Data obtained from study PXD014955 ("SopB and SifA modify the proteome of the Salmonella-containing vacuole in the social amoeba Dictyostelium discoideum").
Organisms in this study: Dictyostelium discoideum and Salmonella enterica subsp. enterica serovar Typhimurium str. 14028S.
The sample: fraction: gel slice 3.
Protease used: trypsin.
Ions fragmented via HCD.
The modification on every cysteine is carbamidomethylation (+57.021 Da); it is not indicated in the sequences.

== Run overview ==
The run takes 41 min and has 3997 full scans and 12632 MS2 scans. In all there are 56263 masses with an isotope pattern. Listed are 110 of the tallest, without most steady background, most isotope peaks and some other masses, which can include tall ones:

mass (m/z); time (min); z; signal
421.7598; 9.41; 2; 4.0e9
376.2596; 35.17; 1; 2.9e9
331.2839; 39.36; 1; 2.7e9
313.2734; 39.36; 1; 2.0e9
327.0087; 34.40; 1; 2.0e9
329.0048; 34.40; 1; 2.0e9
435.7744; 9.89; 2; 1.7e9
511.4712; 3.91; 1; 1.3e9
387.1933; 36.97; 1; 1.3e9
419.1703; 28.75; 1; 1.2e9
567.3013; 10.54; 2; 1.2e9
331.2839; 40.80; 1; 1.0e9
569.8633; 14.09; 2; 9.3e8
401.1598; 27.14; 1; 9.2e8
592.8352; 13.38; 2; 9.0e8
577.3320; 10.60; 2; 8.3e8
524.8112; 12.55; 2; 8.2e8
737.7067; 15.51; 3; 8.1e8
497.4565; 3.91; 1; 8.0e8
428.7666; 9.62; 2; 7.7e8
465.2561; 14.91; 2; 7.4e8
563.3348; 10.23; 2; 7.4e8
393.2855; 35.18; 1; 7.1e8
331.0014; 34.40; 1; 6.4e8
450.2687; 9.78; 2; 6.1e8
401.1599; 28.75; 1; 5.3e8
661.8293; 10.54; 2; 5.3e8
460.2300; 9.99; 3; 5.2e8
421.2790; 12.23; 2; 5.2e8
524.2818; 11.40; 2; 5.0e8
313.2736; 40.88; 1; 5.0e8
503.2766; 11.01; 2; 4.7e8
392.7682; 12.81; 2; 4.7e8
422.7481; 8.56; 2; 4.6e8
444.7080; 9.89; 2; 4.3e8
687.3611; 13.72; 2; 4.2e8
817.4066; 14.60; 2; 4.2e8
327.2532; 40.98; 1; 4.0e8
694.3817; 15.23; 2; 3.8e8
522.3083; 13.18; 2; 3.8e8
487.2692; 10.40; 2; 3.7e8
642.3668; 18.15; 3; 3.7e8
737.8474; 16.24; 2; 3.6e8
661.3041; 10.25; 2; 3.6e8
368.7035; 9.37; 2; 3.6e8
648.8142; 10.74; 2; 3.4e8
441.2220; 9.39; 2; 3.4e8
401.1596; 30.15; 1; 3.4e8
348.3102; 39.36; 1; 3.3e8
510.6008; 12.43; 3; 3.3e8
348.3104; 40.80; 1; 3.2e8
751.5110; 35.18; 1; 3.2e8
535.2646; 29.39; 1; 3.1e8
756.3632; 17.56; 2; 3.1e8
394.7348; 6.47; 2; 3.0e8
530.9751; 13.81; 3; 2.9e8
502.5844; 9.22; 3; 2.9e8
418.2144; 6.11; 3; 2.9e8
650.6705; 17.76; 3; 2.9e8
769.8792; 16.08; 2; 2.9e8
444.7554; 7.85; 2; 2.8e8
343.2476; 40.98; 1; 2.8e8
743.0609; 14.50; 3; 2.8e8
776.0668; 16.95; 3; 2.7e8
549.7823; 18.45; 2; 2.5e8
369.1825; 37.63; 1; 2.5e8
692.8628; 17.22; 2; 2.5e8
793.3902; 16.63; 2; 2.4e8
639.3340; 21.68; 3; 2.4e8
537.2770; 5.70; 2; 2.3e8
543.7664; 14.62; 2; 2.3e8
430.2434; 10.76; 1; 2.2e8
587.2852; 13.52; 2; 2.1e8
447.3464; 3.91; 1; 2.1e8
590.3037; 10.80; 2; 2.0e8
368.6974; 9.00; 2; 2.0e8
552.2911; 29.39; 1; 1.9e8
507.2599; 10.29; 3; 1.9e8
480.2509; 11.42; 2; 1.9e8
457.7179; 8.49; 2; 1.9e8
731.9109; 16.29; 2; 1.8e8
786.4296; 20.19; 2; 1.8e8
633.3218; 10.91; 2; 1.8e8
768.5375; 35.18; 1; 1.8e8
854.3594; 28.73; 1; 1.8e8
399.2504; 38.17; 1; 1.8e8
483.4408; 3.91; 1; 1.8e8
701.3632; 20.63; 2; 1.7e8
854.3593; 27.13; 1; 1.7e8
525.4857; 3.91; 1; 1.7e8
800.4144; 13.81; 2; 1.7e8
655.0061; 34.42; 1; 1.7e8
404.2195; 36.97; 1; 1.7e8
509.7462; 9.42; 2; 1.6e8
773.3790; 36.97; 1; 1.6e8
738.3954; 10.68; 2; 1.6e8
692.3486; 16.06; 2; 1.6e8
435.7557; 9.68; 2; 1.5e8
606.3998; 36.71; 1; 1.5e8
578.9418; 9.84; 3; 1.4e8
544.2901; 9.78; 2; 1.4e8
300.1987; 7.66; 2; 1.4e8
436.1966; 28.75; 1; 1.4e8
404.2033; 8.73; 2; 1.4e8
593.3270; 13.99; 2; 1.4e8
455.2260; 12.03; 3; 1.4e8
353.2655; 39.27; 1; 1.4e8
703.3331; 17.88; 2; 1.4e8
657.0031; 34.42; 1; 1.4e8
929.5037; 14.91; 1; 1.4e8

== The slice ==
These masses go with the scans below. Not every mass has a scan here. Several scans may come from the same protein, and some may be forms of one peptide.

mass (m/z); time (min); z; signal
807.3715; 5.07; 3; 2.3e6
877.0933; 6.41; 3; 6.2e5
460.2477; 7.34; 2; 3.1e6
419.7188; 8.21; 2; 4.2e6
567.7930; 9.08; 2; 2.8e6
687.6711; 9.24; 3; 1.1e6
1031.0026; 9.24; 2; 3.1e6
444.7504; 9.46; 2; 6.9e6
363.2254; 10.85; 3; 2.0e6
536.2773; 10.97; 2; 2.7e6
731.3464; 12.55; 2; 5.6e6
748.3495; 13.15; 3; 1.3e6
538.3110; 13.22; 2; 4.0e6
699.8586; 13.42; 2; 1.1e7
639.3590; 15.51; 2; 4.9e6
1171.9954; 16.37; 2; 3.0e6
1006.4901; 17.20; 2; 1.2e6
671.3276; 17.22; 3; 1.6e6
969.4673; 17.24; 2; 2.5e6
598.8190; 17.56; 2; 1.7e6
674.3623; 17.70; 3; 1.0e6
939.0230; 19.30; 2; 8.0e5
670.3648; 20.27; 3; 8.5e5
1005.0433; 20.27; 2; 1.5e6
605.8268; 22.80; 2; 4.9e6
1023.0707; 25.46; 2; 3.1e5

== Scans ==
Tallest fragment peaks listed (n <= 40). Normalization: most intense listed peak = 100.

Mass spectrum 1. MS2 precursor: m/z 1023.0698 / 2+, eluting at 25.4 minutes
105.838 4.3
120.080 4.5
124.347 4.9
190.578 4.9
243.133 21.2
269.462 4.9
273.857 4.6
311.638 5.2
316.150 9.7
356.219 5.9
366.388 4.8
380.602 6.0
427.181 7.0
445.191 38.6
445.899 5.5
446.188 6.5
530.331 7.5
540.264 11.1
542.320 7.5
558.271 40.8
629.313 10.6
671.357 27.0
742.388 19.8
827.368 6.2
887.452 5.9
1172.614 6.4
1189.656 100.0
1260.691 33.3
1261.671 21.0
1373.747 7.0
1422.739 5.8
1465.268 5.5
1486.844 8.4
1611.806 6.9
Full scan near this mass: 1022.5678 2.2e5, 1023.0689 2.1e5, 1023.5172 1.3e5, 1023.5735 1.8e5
Rank 1: SDLEIILAPLTNSFNIGVK isolated at M+1 (90%)
Fragment assignments: 120.080 is imm(F); 243.133 is int LE; 316.150 is b3; 356.219 is int LEI; 427.181 is b4-H2O; 445.191 is b4; 530.331 is y5; 540.264 is b5-H2O; 558.271 is b5; 671.357 is b6; 1172.614 is y11-NH3; 1189.656 is y11; 1260.691 is y12; 1486.844 is y14; 1611.806 is b15-NH3

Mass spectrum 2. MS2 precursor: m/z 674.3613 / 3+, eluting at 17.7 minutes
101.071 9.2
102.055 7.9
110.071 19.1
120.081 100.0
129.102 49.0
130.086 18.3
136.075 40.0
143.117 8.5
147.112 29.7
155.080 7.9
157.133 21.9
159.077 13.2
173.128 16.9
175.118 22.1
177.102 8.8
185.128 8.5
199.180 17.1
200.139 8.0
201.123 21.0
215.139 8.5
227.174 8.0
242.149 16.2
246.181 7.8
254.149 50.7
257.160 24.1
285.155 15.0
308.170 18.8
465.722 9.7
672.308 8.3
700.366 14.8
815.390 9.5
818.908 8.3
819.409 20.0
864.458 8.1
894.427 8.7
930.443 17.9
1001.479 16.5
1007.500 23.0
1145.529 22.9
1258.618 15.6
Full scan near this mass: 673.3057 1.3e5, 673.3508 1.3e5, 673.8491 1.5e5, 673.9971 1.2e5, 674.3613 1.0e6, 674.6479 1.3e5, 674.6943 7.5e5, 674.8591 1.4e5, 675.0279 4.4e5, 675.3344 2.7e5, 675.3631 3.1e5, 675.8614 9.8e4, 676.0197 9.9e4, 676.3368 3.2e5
Rank 1: ASLIAIGHIGSSVDGYSFVK (90%)
Fragment assignments: 110.071 is imm(H); 120.081 is imm(F); 129.102 is y1-H2O; 130.086 is y1-NH3; 136.075 is imm(Y); 147.112 is y1; 157.133 is int IA-CO; 159.077 is b2; 173.128 is int SL-CO; 185.128 is int IA; 199.180 is int LI-CO; 201.123 is int SL; 227.174 is int LI; 242.149 is int AIG; 246.181 is y2; 254.149 is b3-H2O; 308.170 is int IGH; 700.366 is y6; 815.390 is y7; 818.908 is y16++; 1001.479 is y9; 1145.529 is y11; 1258.618 is y12

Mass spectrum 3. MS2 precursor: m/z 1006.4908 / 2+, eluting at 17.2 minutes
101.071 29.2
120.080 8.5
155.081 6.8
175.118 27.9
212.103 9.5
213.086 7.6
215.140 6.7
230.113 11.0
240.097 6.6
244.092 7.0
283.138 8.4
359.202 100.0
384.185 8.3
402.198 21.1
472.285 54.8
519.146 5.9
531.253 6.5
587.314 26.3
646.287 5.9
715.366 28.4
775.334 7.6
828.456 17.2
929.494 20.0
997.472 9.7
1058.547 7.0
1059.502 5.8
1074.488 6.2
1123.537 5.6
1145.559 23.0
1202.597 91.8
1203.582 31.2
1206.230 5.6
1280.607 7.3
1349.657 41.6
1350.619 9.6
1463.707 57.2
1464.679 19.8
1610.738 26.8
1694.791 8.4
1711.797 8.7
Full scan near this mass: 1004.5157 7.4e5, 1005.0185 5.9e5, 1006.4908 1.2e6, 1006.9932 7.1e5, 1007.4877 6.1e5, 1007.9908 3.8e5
Rank 1: ATQTFNFGSETLQDLPSR (99%)
Fragment assignments: 101.071 is imm(Q); 120.080 is imm(F); 155.081 is b2-H2O; 175.118 is y1; 212.103 is int TQ-H2O; 215.140 is int TL; 230.113 is int TQ; 244.092 is int QD; 283.138 is b3-H2O; 359.202 is y3; 384.185 is b4-H2O; 402.198 is b4; 472.285 is y4; 531.253 is b5-H2O; 587.314 is y5; 646.287 is b6-NH3; 715.366 is y6; 828.456 is y7; 929.494 is y8; 997.472 is prec-H2O++; 1058.547 is y9; 1145.559 is y10; 1202.597 is y11; 1349.657 is y12; 1463.707 is y13; 1694.791 is y15-NH3; 1711.797 is y15

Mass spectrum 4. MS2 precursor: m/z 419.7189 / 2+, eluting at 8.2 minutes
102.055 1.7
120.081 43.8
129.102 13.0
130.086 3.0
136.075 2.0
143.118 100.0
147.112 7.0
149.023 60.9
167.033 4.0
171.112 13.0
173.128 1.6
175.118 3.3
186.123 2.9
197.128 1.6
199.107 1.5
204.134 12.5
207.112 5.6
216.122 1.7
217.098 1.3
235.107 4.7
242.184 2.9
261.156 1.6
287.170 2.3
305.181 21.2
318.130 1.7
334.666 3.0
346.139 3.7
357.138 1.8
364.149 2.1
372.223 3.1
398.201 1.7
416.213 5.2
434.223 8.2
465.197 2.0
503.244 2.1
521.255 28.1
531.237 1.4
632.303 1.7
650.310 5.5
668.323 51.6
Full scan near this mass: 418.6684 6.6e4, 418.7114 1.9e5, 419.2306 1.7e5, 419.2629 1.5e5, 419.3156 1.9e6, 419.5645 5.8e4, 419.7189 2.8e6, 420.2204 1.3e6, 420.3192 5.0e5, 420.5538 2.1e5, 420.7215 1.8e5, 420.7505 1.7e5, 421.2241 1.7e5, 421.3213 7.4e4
Rank 1: GIFSETGK (99%)
Fragment assignments: 102.055 is imm(E); 120.081 is imm(F); 129.102 is y1-H2O; 130.086 is y1-NH3; 143.118 is a2; 147.112 is y1; 171.112 is b2; 186.123 is y2-H2O; 204.134 is y2; 207.112 is int FS-CO; 217.098 is int FS-H2O; 235.107 is int FS; 287.170 is y3-H2O; 305.181 is y3; 318.130 is int SET; 334.666 is y6++; 346.139 is int FSE-H2O; 364.149 is int FSE; 416.213 is y4-H2O; 434.223 is y4; 465.197 is int FSET; 503.244 is y5-H2O; 521.255 is y5; 650.310 is y6-H2O; 668.323 is y6

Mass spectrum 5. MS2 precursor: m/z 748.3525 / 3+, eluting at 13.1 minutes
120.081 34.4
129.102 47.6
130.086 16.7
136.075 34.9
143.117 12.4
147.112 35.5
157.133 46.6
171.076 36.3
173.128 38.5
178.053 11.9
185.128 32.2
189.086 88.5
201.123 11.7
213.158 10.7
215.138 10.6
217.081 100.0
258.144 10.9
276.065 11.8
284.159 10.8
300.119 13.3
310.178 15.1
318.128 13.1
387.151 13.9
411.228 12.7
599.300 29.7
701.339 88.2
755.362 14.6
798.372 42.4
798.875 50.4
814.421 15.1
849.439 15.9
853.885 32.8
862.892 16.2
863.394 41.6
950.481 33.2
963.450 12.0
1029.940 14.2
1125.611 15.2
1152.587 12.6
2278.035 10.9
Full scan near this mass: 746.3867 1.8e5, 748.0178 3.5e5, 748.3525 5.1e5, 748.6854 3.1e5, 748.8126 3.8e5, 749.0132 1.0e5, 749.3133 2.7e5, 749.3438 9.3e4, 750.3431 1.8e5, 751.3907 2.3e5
Rank 1: SETSLESNDDTITHITSTYK isolated at M+1 (90%) / SETSLESN(+0.98)DDTITHITSTYK (10%)
Fragment assignments (top candidate): 129.102 is y1-H2O; 130.086 is y1-NH3; 136.075 is imm(Y); 147.112 is y1; 173.128 is int SL-CO; 189.086 is a2; 201.123 is int SL; 215.138 is int TI; 217.081 is b2; 300.119 is b3-H2O; 310.178 is y2; 318.128 is b3; 387.151 is b4-H2O; 411.228 is y3; 599.300 is y5; 798.372 is y14++; 798.875 is y14++ isotope; 849.439 is y7; 853.885 is y15-H2O++; 862.892 is y15++; 863.394 is y15++ isotope; 950.481 is y8

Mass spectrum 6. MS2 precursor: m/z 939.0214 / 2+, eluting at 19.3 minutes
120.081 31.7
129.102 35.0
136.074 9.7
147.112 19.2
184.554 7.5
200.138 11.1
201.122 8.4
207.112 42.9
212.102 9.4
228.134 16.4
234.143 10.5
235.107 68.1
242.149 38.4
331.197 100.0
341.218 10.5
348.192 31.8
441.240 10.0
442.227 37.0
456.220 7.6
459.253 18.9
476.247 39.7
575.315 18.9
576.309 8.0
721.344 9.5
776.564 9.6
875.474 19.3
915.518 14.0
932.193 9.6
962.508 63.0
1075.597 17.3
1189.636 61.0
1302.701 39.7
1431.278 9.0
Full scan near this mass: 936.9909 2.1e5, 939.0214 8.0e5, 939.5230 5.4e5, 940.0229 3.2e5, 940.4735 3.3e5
Rank 1: SFIQVLNLSTTTIQPSK (99%)
Fragment assignments: 120.081 is imm(F); 129.102 is y1-H2O; 147.112 is y1; 200.138 is int QV-CO; 201.122 is int LS; 207.112 is a2; 228.134 is int QV; 234.143 is y2; 235.107 is b2; 242.149 is int IQ; 331.197 is y3; 341.218 is int IQV; 348.192 is b3; 441.240 is y4-H2O; 442.227 is y4-NH3; 459.253 is y4; 476.247 is b4; 575.315 is b5; 875.474 is y8; 915.518 is b8; 962.508 is y9; 1075.597 is y10; 1189.636 is y11

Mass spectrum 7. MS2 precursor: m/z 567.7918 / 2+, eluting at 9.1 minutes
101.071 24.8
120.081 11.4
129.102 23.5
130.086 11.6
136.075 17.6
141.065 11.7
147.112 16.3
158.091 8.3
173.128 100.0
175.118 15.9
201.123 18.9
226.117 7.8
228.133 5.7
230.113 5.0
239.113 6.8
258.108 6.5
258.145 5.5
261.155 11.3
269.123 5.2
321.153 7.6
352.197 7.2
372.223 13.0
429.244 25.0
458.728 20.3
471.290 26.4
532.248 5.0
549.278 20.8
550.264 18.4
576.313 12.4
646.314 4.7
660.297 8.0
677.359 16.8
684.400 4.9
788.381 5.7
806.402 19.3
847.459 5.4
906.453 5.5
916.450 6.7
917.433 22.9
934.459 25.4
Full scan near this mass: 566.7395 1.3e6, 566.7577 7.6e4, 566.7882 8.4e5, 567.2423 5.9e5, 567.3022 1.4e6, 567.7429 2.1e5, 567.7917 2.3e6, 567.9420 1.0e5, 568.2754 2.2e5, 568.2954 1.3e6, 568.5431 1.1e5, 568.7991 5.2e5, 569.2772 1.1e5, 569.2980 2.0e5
Rank 1: SIQETFGPQK (99%)
Fragment assignments: 101.071 is imm(Q); 120.081 is imm(F); 129.102 is y1-H2O; 130.086 is y1-NH3; 147.112 is y1; 173.128 is a2; 201.123 is b2; 226.117 is int PQ; 230.113 is int QE-CO; 258.108 is int QE; 258.145 is y2-NH3; 372.223 is y3; 429.244 is y4; 458.728 is y8-H2O++; 576.313 is y5; 677.359 is y6; 806.402 is y7; 916.450 is y8-H2O; 917.433 is y8-NH3; 934.459 is y8

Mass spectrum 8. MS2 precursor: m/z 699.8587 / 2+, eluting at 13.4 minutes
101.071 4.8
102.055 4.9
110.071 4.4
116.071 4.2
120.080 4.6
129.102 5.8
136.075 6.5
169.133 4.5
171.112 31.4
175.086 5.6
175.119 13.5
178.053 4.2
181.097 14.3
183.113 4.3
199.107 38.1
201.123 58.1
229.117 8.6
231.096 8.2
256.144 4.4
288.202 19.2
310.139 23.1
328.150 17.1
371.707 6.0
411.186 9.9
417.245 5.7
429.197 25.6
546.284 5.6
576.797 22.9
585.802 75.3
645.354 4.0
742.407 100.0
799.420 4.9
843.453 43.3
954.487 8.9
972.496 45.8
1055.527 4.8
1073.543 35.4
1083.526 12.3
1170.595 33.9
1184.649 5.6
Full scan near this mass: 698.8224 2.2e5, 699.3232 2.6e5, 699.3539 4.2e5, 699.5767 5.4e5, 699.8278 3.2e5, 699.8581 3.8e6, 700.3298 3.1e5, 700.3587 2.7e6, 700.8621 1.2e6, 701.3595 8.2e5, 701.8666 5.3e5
Rank 1: DIPTETPVEEIR (99%)
Fragment assignments: 102.055 is imm(E); 171.112 is int PT-CO; 175.119 is y1; 181.097 is int PT-H2O; 199.107 is int PT; 201.123 is a2; 229.117 is b2; 231.096 is int TE; 288.202 is y2; 310.139 is int PTE-H2O; 328.150 is int PTE; 371.707 is y6++; 417.245 is y3; 429.197 is int PTET; 546.284 is y4; 576.797 is y10-H2O++; 585.802 is y10++; 645.354 is y5; 742.407 is y6; 843.453 is y7; 954.487 is y8-H2O; 972.496 is y8; 1055.527 is y9-H2O; 1073.543 is y9; 1170.595 is y10

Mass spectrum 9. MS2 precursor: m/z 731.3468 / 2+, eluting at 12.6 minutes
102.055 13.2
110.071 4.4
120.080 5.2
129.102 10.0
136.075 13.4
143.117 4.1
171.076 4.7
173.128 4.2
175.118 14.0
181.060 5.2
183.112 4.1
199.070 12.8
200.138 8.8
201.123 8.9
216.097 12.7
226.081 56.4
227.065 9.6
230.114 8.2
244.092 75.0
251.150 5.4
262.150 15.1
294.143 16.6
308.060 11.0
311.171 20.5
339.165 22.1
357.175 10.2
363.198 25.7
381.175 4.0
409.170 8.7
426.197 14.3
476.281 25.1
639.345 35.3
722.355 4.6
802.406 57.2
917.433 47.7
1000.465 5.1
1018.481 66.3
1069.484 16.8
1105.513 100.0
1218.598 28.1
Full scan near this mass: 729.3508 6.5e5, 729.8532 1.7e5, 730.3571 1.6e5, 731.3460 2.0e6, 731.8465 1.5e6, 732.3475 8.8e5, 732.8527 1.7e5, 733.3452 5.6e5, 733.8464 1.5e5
Rank 1: ENLSTDYYLTSR (99%)
Fragment assignments: 102.055 is a1; 136.075 is imm(Y); 173.128 is int LS-CO; 175.118 is y1; 183.112 is int LS-H2O; 201.123 is int LS; 216.097 is a2; 226.081 is b2-H2O; 227.065 is b2-NH3; 244.092 is b2; 262.150 is y2; 339.165 is b3-H2O; 357.175 is b3; 363.198 is y3; 426.197 is b4-H2O; 476.281 is y4; 639.345 is y5; 802.406 is y6; 917.433 is y7; 1000.465 is y8-H2O; 1018.481 is y8; 1105.513 is y9; 1218.598 is y10

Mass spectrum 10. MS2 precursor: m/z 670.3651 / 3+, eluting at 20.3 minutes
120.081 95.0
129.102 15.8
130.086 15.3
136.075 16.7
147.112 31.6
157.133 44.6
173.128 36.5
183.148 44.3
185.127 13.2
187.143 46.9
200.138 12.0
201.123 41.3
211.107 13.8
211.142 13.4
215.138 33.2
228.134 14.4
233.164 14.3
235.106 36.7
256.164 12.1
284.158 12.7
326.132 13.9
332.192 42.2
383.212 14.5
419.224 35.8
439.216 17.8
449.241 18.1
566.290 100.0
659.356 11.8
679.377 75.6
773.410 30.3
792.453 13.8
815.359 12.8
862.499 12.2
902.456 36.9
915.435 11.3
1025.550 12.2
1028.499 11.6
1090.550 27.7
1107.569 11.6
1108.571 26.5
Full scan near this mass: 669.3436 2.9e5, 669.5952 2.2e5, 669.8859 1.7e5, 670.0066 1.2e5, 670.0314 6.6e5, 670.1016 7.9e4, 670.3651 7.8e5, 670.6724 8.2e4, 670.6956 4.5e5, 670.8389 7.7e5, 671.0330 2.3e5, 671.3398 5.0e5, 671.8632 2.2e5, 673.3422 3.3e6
Rank 1: ITSFIEPISNNLIFSGQK isolated at M+1 (99%)
Fragment assignments: 120.081 is imm(F); 129.102 is y1-H2O; 130.086 is y1-NH3; 147.112 is y1; 173.128 is int IS-CO; 183.148 is int PI-CO; 187.143 is a2; 200.138 is int NL-CO; 201.123 is int IS; 211.142 is int PI; 215.138 is b2; 228.134 is int NL; 235.106 is int SF; 284.158 is b3-H2O; 332.192 is y3; 419.224 is y4; 449.241 is b4; 566.290 is y5; 659.356 is y12++; 679.377 is y6; 792.453 is y7; 1090.550 is y10-NH3; 1107.569 is y10; 1108.571 is y10 isotope

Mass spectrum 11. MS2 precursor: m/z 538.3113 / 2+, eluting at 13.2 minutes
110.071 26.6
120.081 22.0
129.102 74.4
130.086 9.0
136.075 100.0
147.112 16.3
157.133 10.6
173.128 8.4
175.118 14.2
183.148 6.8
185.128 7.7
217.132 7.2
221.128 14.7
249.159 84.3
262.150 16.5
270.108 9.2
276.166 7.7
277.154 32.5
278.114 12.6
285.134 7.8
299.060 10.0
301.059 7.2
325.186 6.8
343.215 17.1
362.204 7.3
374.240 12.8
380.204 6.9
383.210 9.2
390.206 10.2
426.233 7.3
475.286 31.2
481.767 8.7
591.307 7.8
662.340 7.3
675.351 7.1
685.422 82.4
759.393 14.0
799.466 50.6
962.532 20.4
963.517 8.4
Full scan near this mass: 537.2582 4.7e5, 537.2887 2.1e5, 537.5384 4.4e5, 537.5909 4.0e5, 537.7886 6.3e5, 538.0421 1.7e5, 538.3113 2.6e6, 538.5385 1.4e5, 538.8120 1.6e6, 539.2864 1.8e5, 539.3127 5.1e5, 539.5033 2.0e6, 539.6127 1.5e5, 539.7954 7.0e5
Rank 1: IYNPITGGLK (99%)
Fragment assignments: 129.102 is y1-H2O; 130.086 is y1-NH3; 136.075 is imm(Y); 147.112 is y1; 249.159 is a2; 277.154 is b2; 278.114 is int YN; 325.186 is int NPI; 343.215 is y7++; 374.240 is y4; 426.233 is int NPIT; 475.286 is y5; 481.767 is y9++; 685.422 is y7; 799.466 is y8; 962.532 is y9

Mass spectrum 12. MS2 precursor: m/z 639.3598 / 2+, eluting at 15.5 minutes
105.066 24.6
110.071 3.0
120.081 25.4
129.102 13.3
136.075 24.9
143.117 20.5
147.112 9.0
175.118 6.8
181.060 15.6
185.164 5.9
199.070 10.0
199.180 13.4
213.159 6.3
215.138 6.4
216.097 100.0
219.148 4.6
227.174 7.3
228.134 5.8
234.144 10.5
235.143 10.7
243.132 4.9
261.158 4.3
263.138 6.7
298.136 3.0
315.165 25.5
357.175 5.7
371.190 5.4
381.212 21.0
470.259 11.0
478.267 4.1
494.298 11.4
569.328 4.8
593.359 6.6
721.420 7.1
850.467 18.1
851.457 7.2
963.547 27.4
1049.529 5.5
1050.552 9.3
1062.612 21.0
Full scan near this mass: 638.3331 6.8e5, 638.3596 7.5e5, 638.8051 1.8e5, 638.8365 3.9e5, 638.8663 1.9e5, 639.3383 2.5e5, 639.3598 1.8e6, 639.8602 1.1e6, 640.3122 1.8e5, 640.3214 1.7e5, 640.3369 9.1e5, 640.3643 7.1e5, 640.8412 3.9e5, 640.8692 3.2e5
Rank 1: SQVIEQVLFSK (99%)
Fragment assignments: 120.081 is imm(F); 129.102 is y1-H2O; 147.112 is y1; 185.164 is int VI-CO; 199.070 is b2-NH3; 213.159 is int VI; 215.138 is int IE-CO; 216.097 is b2; 228.134 is int QV; 234.144 is y2; 243.132 is int IE; 261.158 is int LF; 298.136 is b3-NH3; 315.165 is b3; 357.175 is int EQV; 371.190 is int IEQ; 381.212 is y3; 470.259 is int QVIE; 494.298 is y4; 593.359 is y5; 721.420 is y6; 850.467 is y7; 963.547 is y8; 1062.612 is y9

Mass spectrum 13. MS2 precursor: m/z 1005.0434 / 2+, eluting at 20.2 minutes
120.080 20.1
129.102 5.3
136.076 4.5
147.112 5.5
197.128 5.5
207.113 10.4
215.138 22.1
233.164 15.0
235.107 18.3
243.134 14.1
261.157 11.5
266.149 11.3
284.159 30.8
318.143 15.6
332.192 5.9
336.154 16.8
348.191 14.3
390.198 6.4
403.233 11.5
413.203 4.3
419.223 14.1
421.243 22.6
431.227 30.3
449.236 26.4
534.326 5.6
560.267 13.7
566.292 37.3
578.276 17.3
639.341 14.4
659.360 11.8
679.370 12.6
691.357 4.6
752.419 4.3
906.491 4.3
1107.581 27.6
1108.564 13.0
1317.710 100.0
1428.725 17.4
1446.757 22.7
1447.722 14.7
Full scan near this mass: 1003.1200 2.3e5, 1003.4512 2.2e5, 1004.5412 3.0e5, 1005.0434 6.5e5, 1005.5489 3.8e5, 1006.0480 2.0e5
Rank 1: ITSFIEPISNNLIFSGQK isolated at M+1 (99%)
Fragment assignments: 120.080 is imm(F); 129.102 is y1-H2O; 147.112 is y1; 197.128 is b2-H2O; 207.113 is int SF-CO; 215.138 is b2; 233.164 is int FI-CO; 235.107 is int SF; 243.134 is int IE; 261.157 is int FI; 284.159 is b3-H2O; 318.143 is int TSF-H2O; 332.192 is y3; 336.154 is int TSF; 348.191 is int SFI; 390.198 is int FIE; 419.223 is y4; 421.243 is a4; 431.227 is b4-H2O; 449.236 is b4; 566.292 is y5; 639.341 is int PISNNL; 659.360 is y12++; 679.370 is y6; 691.357 is b6; 906.491 is y8; 1107.581 is y10; 1317.710 is y12; 1428.725 is y13-H2O; 1446.757 is y13

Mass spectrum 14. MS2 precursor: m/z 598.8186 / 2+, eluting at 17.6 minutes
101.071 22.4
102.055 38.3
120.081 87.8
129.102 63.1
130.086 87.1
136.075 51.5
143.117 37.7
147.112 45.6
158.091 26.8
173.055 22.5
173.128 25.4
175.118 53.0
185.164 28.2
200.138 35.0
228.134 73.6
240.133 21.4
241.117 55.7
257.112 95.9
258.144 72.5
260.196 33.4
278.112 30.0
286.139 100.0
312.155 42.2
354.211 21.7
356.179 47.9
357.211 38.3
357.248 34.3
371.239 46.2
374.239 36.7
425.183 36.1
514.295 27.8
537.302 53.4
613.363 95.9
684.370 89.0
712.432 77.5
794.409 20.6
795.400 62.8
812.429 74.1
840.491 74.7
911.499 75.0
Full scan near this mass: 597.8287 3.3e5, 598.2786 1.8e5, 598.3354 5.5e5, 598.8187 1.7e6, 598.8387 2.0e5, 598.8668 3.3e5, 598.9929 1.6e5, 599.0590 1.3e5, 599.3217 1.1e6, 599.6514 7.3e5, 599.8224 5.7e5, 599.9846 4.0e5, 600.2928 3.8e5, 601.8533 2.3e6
Rank 1: N(+0.98)GIVQFYNIK (98%)
Fragment assignments: 101.071 is imm(Q); 120.081 is imm(F); 129.102 is y1-H2O; 130.086 is y1-NH3; 136.075 is imm(Y); 147.112 is y1; 173.055 is b2; 200.138 is int VQ-CO; 228.134 is int VQ; 258.144 is a3; 260.196 is y2; 278.112 is int YN; 286.139 is b3; 357.211 is y3-NH3; 374.239 is y3; 425.183 is int FYN; 537.302 is y4; 684.370 is y5; 795.400 is y6-NH3; 812.429 is y6; 911.499 is y7

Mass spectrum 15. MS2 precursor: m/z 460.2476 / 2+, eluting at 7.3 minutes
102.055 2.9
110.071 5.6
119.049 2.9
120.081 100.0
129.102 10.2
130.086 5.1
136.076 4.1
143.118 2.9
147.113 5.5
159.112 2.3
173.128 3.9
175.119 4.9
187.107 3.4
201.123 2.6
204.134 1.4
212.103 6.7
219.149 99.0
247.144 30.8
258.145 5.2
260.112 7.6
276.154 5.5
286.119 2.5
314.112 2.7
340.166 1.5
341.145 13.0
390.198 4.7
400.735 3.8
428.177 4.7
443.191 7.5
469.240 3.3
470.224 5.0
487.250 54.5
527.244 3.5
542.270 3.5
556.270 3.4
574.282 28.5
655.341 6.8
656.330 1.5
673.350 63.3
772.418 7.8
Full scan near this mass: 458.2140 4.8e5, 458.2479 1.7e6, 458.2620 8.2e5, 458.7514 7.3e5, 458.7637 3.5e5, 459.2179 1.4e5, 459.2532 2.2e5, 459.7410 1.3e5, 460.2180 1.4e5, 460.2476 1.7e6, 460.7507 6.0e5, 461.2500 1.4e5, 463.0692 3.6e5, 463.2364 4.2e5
Rank 1: FVVSPNEK (99%)
Fragment assignments: 102.055 is imm(E); 120.081 is imm(F); 129.102 is y1-H2O; 130.086 is y1-NH3; 147.113 is y1; 159.112 is int VS-CO; 187.107 is int VS; 212.103 is int PN; 219.149 is a2; 247.144 is b2; 258.145 is y2-H2O; 276.154 is y2; 341.145 is int PNE; 390.198 is y3; 428.177 is int SPNE; 469.240 is y4-H2O; 470.224 is y4-NH3; 487.250 is y4; 556.270 is y5-H2O; 574.282 is y5; 655.341 is y6-H2O; 656.330 is y6-NH3; 673.350 is y6; 772.418 is y7

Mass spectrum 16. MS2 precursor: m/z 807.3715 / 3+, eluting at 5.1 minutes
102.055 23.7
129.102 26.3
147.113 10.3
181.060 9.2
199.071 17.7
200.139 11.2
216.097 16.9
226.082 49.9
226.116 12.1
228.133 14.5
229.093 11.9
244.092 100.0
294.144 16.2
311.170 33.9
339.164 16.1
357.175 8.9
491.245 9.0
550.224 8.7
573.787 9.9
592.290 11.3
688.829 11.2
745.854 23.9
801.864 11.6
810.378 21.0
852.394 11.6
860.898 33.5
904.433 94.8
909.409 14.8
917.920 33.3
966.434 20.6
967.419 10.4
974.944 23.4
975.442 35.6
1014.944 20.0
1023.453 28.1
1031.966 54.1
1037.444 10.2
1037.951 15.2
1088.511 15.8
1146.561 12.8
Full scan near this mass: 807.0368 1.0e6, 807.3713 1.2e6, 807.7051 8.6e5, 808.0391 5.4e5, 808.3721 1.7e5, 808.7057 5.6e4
Rank 1: ENINNNTENTENKPTNTNTEK isolated at M+1 (99%)
Fragment assignments: 102.055 is a1; 129.102 is y1-H2O; 147.113 is y1; 200.139 is int NI-CO; 216.097 is a2; 226.082 is b2-H2O; 228.133 is int NI; 229.093 is int NN; 244.092 is b2; 339.164 is b3-H2O; 357.175 is b3; 491.245 is y4; 573.787 is y10++; 592.290 is y5; 688.829 is y12++; 745.854 is y13++; 801.864 is y14-NH3++; 810.378 is y14++; 852.394 is y15-NH3++; 860.898 is y15++; 904.433 is y8; 909.409 is y16-NH3++; 917.920 is y16++; 966.434 is y17-NH3++; 974.944 is y17++; 975.442 is y17++ isotope; 1023.453 is y18-NH3++; 1031.966 is y18++; 1088.511 is y19++; 1146.561 is y10

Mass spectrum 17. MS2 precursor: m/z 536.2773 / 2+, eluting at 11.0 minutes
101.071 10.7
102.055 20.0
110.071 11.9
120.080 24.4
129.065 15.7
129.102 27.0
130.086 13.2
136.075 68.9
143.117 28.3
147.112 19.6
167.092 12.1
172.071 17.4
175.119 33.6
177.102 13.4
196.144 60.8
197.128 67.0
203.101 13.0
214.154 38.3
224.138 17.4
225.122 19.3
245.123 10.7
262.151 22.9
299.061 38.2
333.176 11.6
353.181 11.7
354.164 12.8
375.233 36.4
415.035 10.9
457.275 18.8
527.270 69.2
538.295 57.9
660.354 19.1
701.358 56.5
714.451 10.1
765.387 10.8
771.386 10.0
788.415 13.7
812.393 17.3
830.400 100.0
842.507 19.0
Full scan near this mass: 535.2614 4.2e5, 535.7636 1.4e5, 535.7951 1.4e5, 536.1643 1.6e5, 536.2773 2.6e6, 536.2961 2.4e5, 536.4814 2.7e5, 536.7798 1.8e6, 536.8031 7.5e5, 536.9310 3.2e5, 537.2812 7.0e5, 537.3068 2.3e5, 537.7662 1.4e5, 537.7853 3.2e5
Rank 1: QIEYYLSR (99%)
Fragment assignments: 101.071 is a1; 102.055 is imm(E); 136.075 is imm(Y); 175.119 is y1; 214.154 is a2; 224.138 is b2-H2O; 225.122 is b2-NH3; 245.123 is y2-NH3; 262.151 is y2; 353.181 is b3-H2O; 354.164 is b3-NH3; 375.233 is y3; 527.270 is prec-H2O++; 538.295 is y4; 701.358 is y5; 812.393 is y6-H2O; 830.400 is y6

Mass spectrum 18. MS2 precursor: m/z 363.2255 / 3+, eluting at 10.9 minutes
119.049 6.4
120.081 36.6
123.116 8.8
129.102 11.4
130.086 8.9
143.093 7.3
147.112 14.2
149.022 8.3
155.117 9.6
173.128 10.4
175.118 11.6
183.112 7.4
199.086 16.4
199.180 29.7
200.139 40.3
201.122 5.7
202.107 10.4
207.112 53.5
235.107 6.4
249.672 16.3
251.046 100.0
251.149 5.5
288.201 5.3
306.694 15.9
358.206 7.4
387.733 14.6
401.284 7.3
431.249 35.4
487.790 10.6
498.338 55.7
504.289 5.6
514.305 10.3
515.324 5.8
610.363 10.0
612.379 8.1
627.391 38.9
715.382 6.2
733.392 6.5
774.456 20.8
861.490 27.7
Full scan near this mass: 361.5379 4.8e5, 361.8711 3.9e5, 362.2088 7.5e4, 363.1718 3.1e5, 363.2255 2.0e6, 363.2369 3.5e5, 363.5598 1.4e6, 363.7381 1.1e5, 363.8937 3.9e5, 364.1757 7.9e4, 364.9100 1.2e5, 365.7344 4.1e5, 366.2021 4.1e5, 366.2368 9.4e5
Rank 1: ILSFLRPNK (99%)
Fragment assignments: 120.081 is imm(F); 129.102 is y1-H2O; 130.086 is y1-NH3; 147.112 is y1; 199.180 is a2; 358.206 is y3; 387.733 is y6++; 431.249 is y7++; 487.790 is y8++; 504.289 is int SFLR; 514.305 is y4; 610.363 is y5-NH3; 627.391 is y5; 774.456 is y6; 861.490 is y7

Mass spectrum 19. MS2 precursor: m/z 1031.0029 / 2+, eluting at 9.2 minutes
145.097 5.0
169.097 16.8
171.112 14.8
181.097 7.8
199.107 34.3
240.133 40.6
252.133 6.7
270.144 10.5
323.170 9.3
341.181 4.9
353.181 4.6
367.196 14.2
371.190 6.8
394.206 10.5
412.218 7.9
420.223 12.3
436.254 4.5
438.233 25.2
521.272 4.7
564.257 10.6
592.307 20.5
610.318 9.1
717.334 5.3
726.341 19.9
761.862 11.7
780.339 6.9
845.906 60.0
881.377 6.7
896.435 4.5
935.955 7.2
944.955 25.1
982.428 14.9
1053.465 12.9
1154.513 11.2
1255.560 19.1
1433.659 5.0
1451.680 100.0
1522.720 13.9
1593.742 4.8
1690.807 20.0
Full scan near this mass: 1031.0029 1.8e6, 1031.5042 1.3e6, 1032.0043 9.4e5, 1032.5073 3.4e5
Rank 1: TAPTPAAPVTTATTTDSSNEK (99%)
Fragment assignments: 145.097 is a2; 169.097 is int AP; 171.112 is int PT-CO; 181.097 is int PT-H2O; 199.107 is int PT; 240.133 is int PAA; 252.133 is b3-H2O; 270.144 is b3; 341.181 is int TPAA; 353.181 is b4-H2O; 367.196 is int APTP; 371.190 is b4; 436.254 is int PAAPV; 438.233 is int PTPAA; 521.272 is b6-H2O; 564.257 is y5; 592.307 is b7-H2O; 610.318 is b7; 717.334 is y14-H2O++; 726.341 is y14++; 761.862 is y15++; 780.339 is y7; 845.906 is y17++; 881.377 is y8; 896.435 is y18++; 935.955 is y19-H2O++; 944.955 is y19++; 982.428 is y9; 1053.465 is y10; 1154.513 is y11; 1255.560 is y12; 1433.659 is y14-H2O; 1451.680 is y14; 1522.720 is y15; 1593.742 is y16; 1690.807 is y17

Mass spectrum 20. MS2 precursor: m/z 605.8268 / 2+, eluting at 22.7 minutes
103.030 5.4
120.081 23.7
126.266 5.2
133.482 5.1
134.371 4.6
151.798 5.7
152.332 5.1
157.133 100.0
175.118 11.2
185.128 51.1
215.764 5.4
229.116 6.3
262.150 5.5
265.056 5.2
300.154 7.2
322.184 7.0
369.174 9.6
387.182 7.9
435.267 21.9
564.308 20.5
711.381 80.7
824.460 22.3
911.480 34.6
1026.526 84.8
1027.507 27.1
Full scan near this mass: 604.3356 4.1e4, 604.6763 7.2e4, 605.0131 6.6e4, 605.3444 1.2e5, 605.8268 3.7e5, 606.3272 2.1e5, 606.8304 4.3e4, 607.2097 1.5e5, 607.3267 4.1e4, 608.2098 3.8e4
Rank 1: ALDSIFEIFR (99%)
Fragment assignments: 120.081 is imm(F); 157.133 is a2; 175.118 is y1; 185.128 is b2; 229.116 is int LD; 300.154 is b3; 322.184 is y2; 369.174 is b4-H2O; 387.182 is b4; 435.267 is y3; 564.308 is y4; 711.381 is y5; 824.460 is y6; 911.480 is y7; 1026.526 is y8

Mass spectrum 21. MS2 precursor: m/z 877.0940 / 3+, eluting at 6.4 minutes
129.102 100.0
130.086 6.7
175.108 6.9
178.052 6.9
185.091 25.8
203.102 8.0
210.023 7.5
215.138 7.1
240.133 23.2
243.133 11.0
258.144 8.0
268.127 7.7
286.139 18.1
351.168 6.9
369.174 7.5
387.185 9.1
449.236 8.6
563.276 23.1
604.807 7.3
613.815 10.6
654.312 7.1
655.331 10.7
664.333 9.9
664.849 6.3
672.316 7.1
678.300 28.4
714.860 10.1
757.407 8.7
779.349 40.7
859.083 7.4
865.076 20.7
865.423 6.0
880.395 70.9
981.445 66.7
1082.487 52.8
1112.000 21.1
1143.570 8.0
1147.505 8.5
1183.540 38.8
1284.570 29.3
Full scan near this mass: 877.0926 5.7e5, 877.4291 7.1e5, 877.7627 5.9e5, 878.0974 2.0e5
Rank 1: IEKPTTSPSTTTTTTTTTTDNNTSK (99%)
Fragment assignments: 129.102 is y1-H2O; 130.086 is y1-NH3; 175.108 is int TT-CO; 185.091 is int SP; 203.102 is int TT; 215.138 is a2; 240.133 is int EK-H2O; 243.133 is b2; 258.144 is int EK; 268.127 is int TSP-H2O; 286.139 is int TSP; 387.185 is int PTTS; 449.236 is y4; 563.276 is y5; 613.815 is b12-H2O++; 664.333 is b13-H2O++; 678.300 is y6; 714.860 is b14-H2O++; 757.407 is b7; 779.349 is y7; 880.395 is y8; 981.445 is y9; 1082.487 is y10; 1143.570 is b11; 1183.540 is y11; 1284.570 is y12

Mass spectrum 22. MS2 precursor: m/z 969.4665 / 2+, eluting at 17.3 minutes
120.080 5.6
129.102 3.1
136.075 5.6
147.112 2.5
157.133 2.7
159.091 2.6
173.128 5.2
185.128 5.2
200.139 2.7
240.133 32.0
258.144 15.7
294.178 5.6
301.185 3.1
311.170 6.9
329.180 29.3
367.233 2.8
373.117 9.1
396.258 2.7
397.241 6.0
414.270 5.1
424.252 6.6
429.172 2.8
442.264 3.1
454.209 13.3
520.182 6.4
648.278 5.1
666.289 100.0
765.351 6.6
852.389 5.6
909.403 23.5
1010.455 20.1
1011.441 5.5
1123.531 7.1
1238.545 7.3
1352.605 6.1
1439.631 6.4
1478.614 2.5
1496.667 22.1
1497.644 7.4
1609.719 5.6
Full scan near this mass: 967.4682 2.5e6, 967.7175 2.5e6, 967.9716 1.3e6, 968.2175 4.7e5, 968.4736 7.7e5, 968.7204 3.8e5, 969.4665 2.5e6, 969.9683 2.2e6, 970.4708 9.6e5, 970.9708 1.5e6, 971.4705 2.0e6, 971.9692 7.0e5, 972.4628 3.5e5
Rank 1: GSLALGSNDLTGSVPDCFK (99%)
Fragment assignments: 120.080 is imm(F); 129.102 is y1-H2O; 147.112 is y1; 157.133 is int LA-CO; 185.128 is int LA; 240.133 is b3-H2O; 258.144 is b3; 294.178 is y2; 301.185 is a4; 311.170 is b4-H2O; 329.180 is b4; 373.117 is int PDC; 414.270 is a5; 424.252 is b5-H2O; 442.264 is b5; 454.209 is y3; 520.182 is int PDCF; 648.278 is y5-H2O; 666.289 is y5; 765.351 is y6; 852.389 is y7; 909.403 is y8; 1010.455 is y9; 1123.531 is y10; 1352.605 is y12; 1439.631 is y13; 1496.667 is y14

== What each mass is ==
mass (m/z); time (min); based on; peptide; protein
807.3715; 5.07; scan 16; ENINNNTENTENKPTNTNTEK isolated at M+1; HTH La-type RNA-binding domain-containing protein (Q54HN9)
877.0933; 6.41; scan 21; IEKPTTSPSTTTTTTTTTTDNNTSK; wdr75
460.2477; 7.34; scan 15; FVVSPNEK; wdr75
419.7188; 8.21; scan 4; GIFSETGK; HTH La-type RNA-binding domain-containing protein (Q54HN9)
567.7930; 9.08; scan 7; SIQETFGPQK; piaA
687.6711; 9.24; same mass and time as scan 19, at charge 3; TAPTPAAPVTTATTTDSSNEK; HTH La-type RNA-binding domain-containing protein (Q54HN9)
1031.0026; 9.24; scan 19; TAPTPAAPVTTATTTDSSNEK; HTH La-type RNA-binding domain-containing protein (Q54HN9)
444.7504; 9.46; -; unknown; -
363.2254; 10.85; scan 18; ILSFLRPNK; piaA
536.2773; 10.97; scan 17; QIEYYLSR; HTH La-type RNA-binding domain-containing protein (Q54HN9)
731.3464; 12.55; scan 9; ENLSTDYYLTSR; HTH La-type RNA-binding domain-containing protein (Q54HN9)
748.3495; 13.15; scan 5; SETSLESNDDTITHITSTYK isolated at M+1; wdr75
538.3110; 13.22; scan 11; IYNPITGGLK; wdr75
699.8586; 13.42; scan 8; DIPTETPVEEIR; HTH La-type RNA-binding domain-containing protein (Q54HN9)
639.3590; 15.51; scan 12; SQVIEQVLFSK; wdr75
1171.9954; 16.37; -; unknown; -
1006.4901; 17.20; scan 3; ATQTFNFGSETLQDLPSR; piaA
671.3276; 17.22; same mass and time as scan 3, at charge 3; ATQTFNFGSETLQDLPSR; piaA
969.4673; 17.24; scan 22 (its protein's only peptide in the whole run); GSLALGSNDLTGSVPDCFK; Leucine-rich repeat-containing protein (Q55AC2) (rests on one peptide)
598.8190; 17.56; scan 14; N(+0.98)GIVQFYNIK; wdr75
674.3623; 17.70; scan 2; ASLIAIGHIGSSVDGYSFVK; piaA
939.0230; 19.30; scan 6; SFIQVLNLSTTTIQPSK; wdr75
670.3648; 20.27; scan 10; ITSFIEPISNNLIFSGQK isolated at M+1; wdr75
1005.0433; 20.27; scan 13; ITSFIEPISNNLIFSGQK isolated at M+1; wdr75
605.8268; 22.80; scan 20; ALDSIFEIFR; piaA
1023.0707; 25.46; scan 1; SDLEIILAPLTNSFNIGVK isolated at M+1; piaA

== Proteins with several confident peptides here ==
- Scans 1, 2, 3, 7, 18 and 20: 6 peptides of Protein pianissimo A (piaA, O77203). These scans cover residues 256-274, 342-351, 357-384, 599-607 and 954-973 of its 1148 residues.
- Scans 4, 8, 9, 16, 17 and 19: 6 peptides of HTH La-type RNA-binding domain-containing protein (DDB_G0289333, Q54HN9). These scans cover residues 29-48, 110-129, 324-344 and 564-584 of its 621 residues.
- Scans 5, 6, 10, 11, 12, 13, 14, 15 and 21: 8 peptides of WD40 repeat-containing protein (wdr75, Q55EH5). These scans cover residues 137-166, 206-213, 264-280, 467-494, 784-794 and 850-874 of its 1015 residues.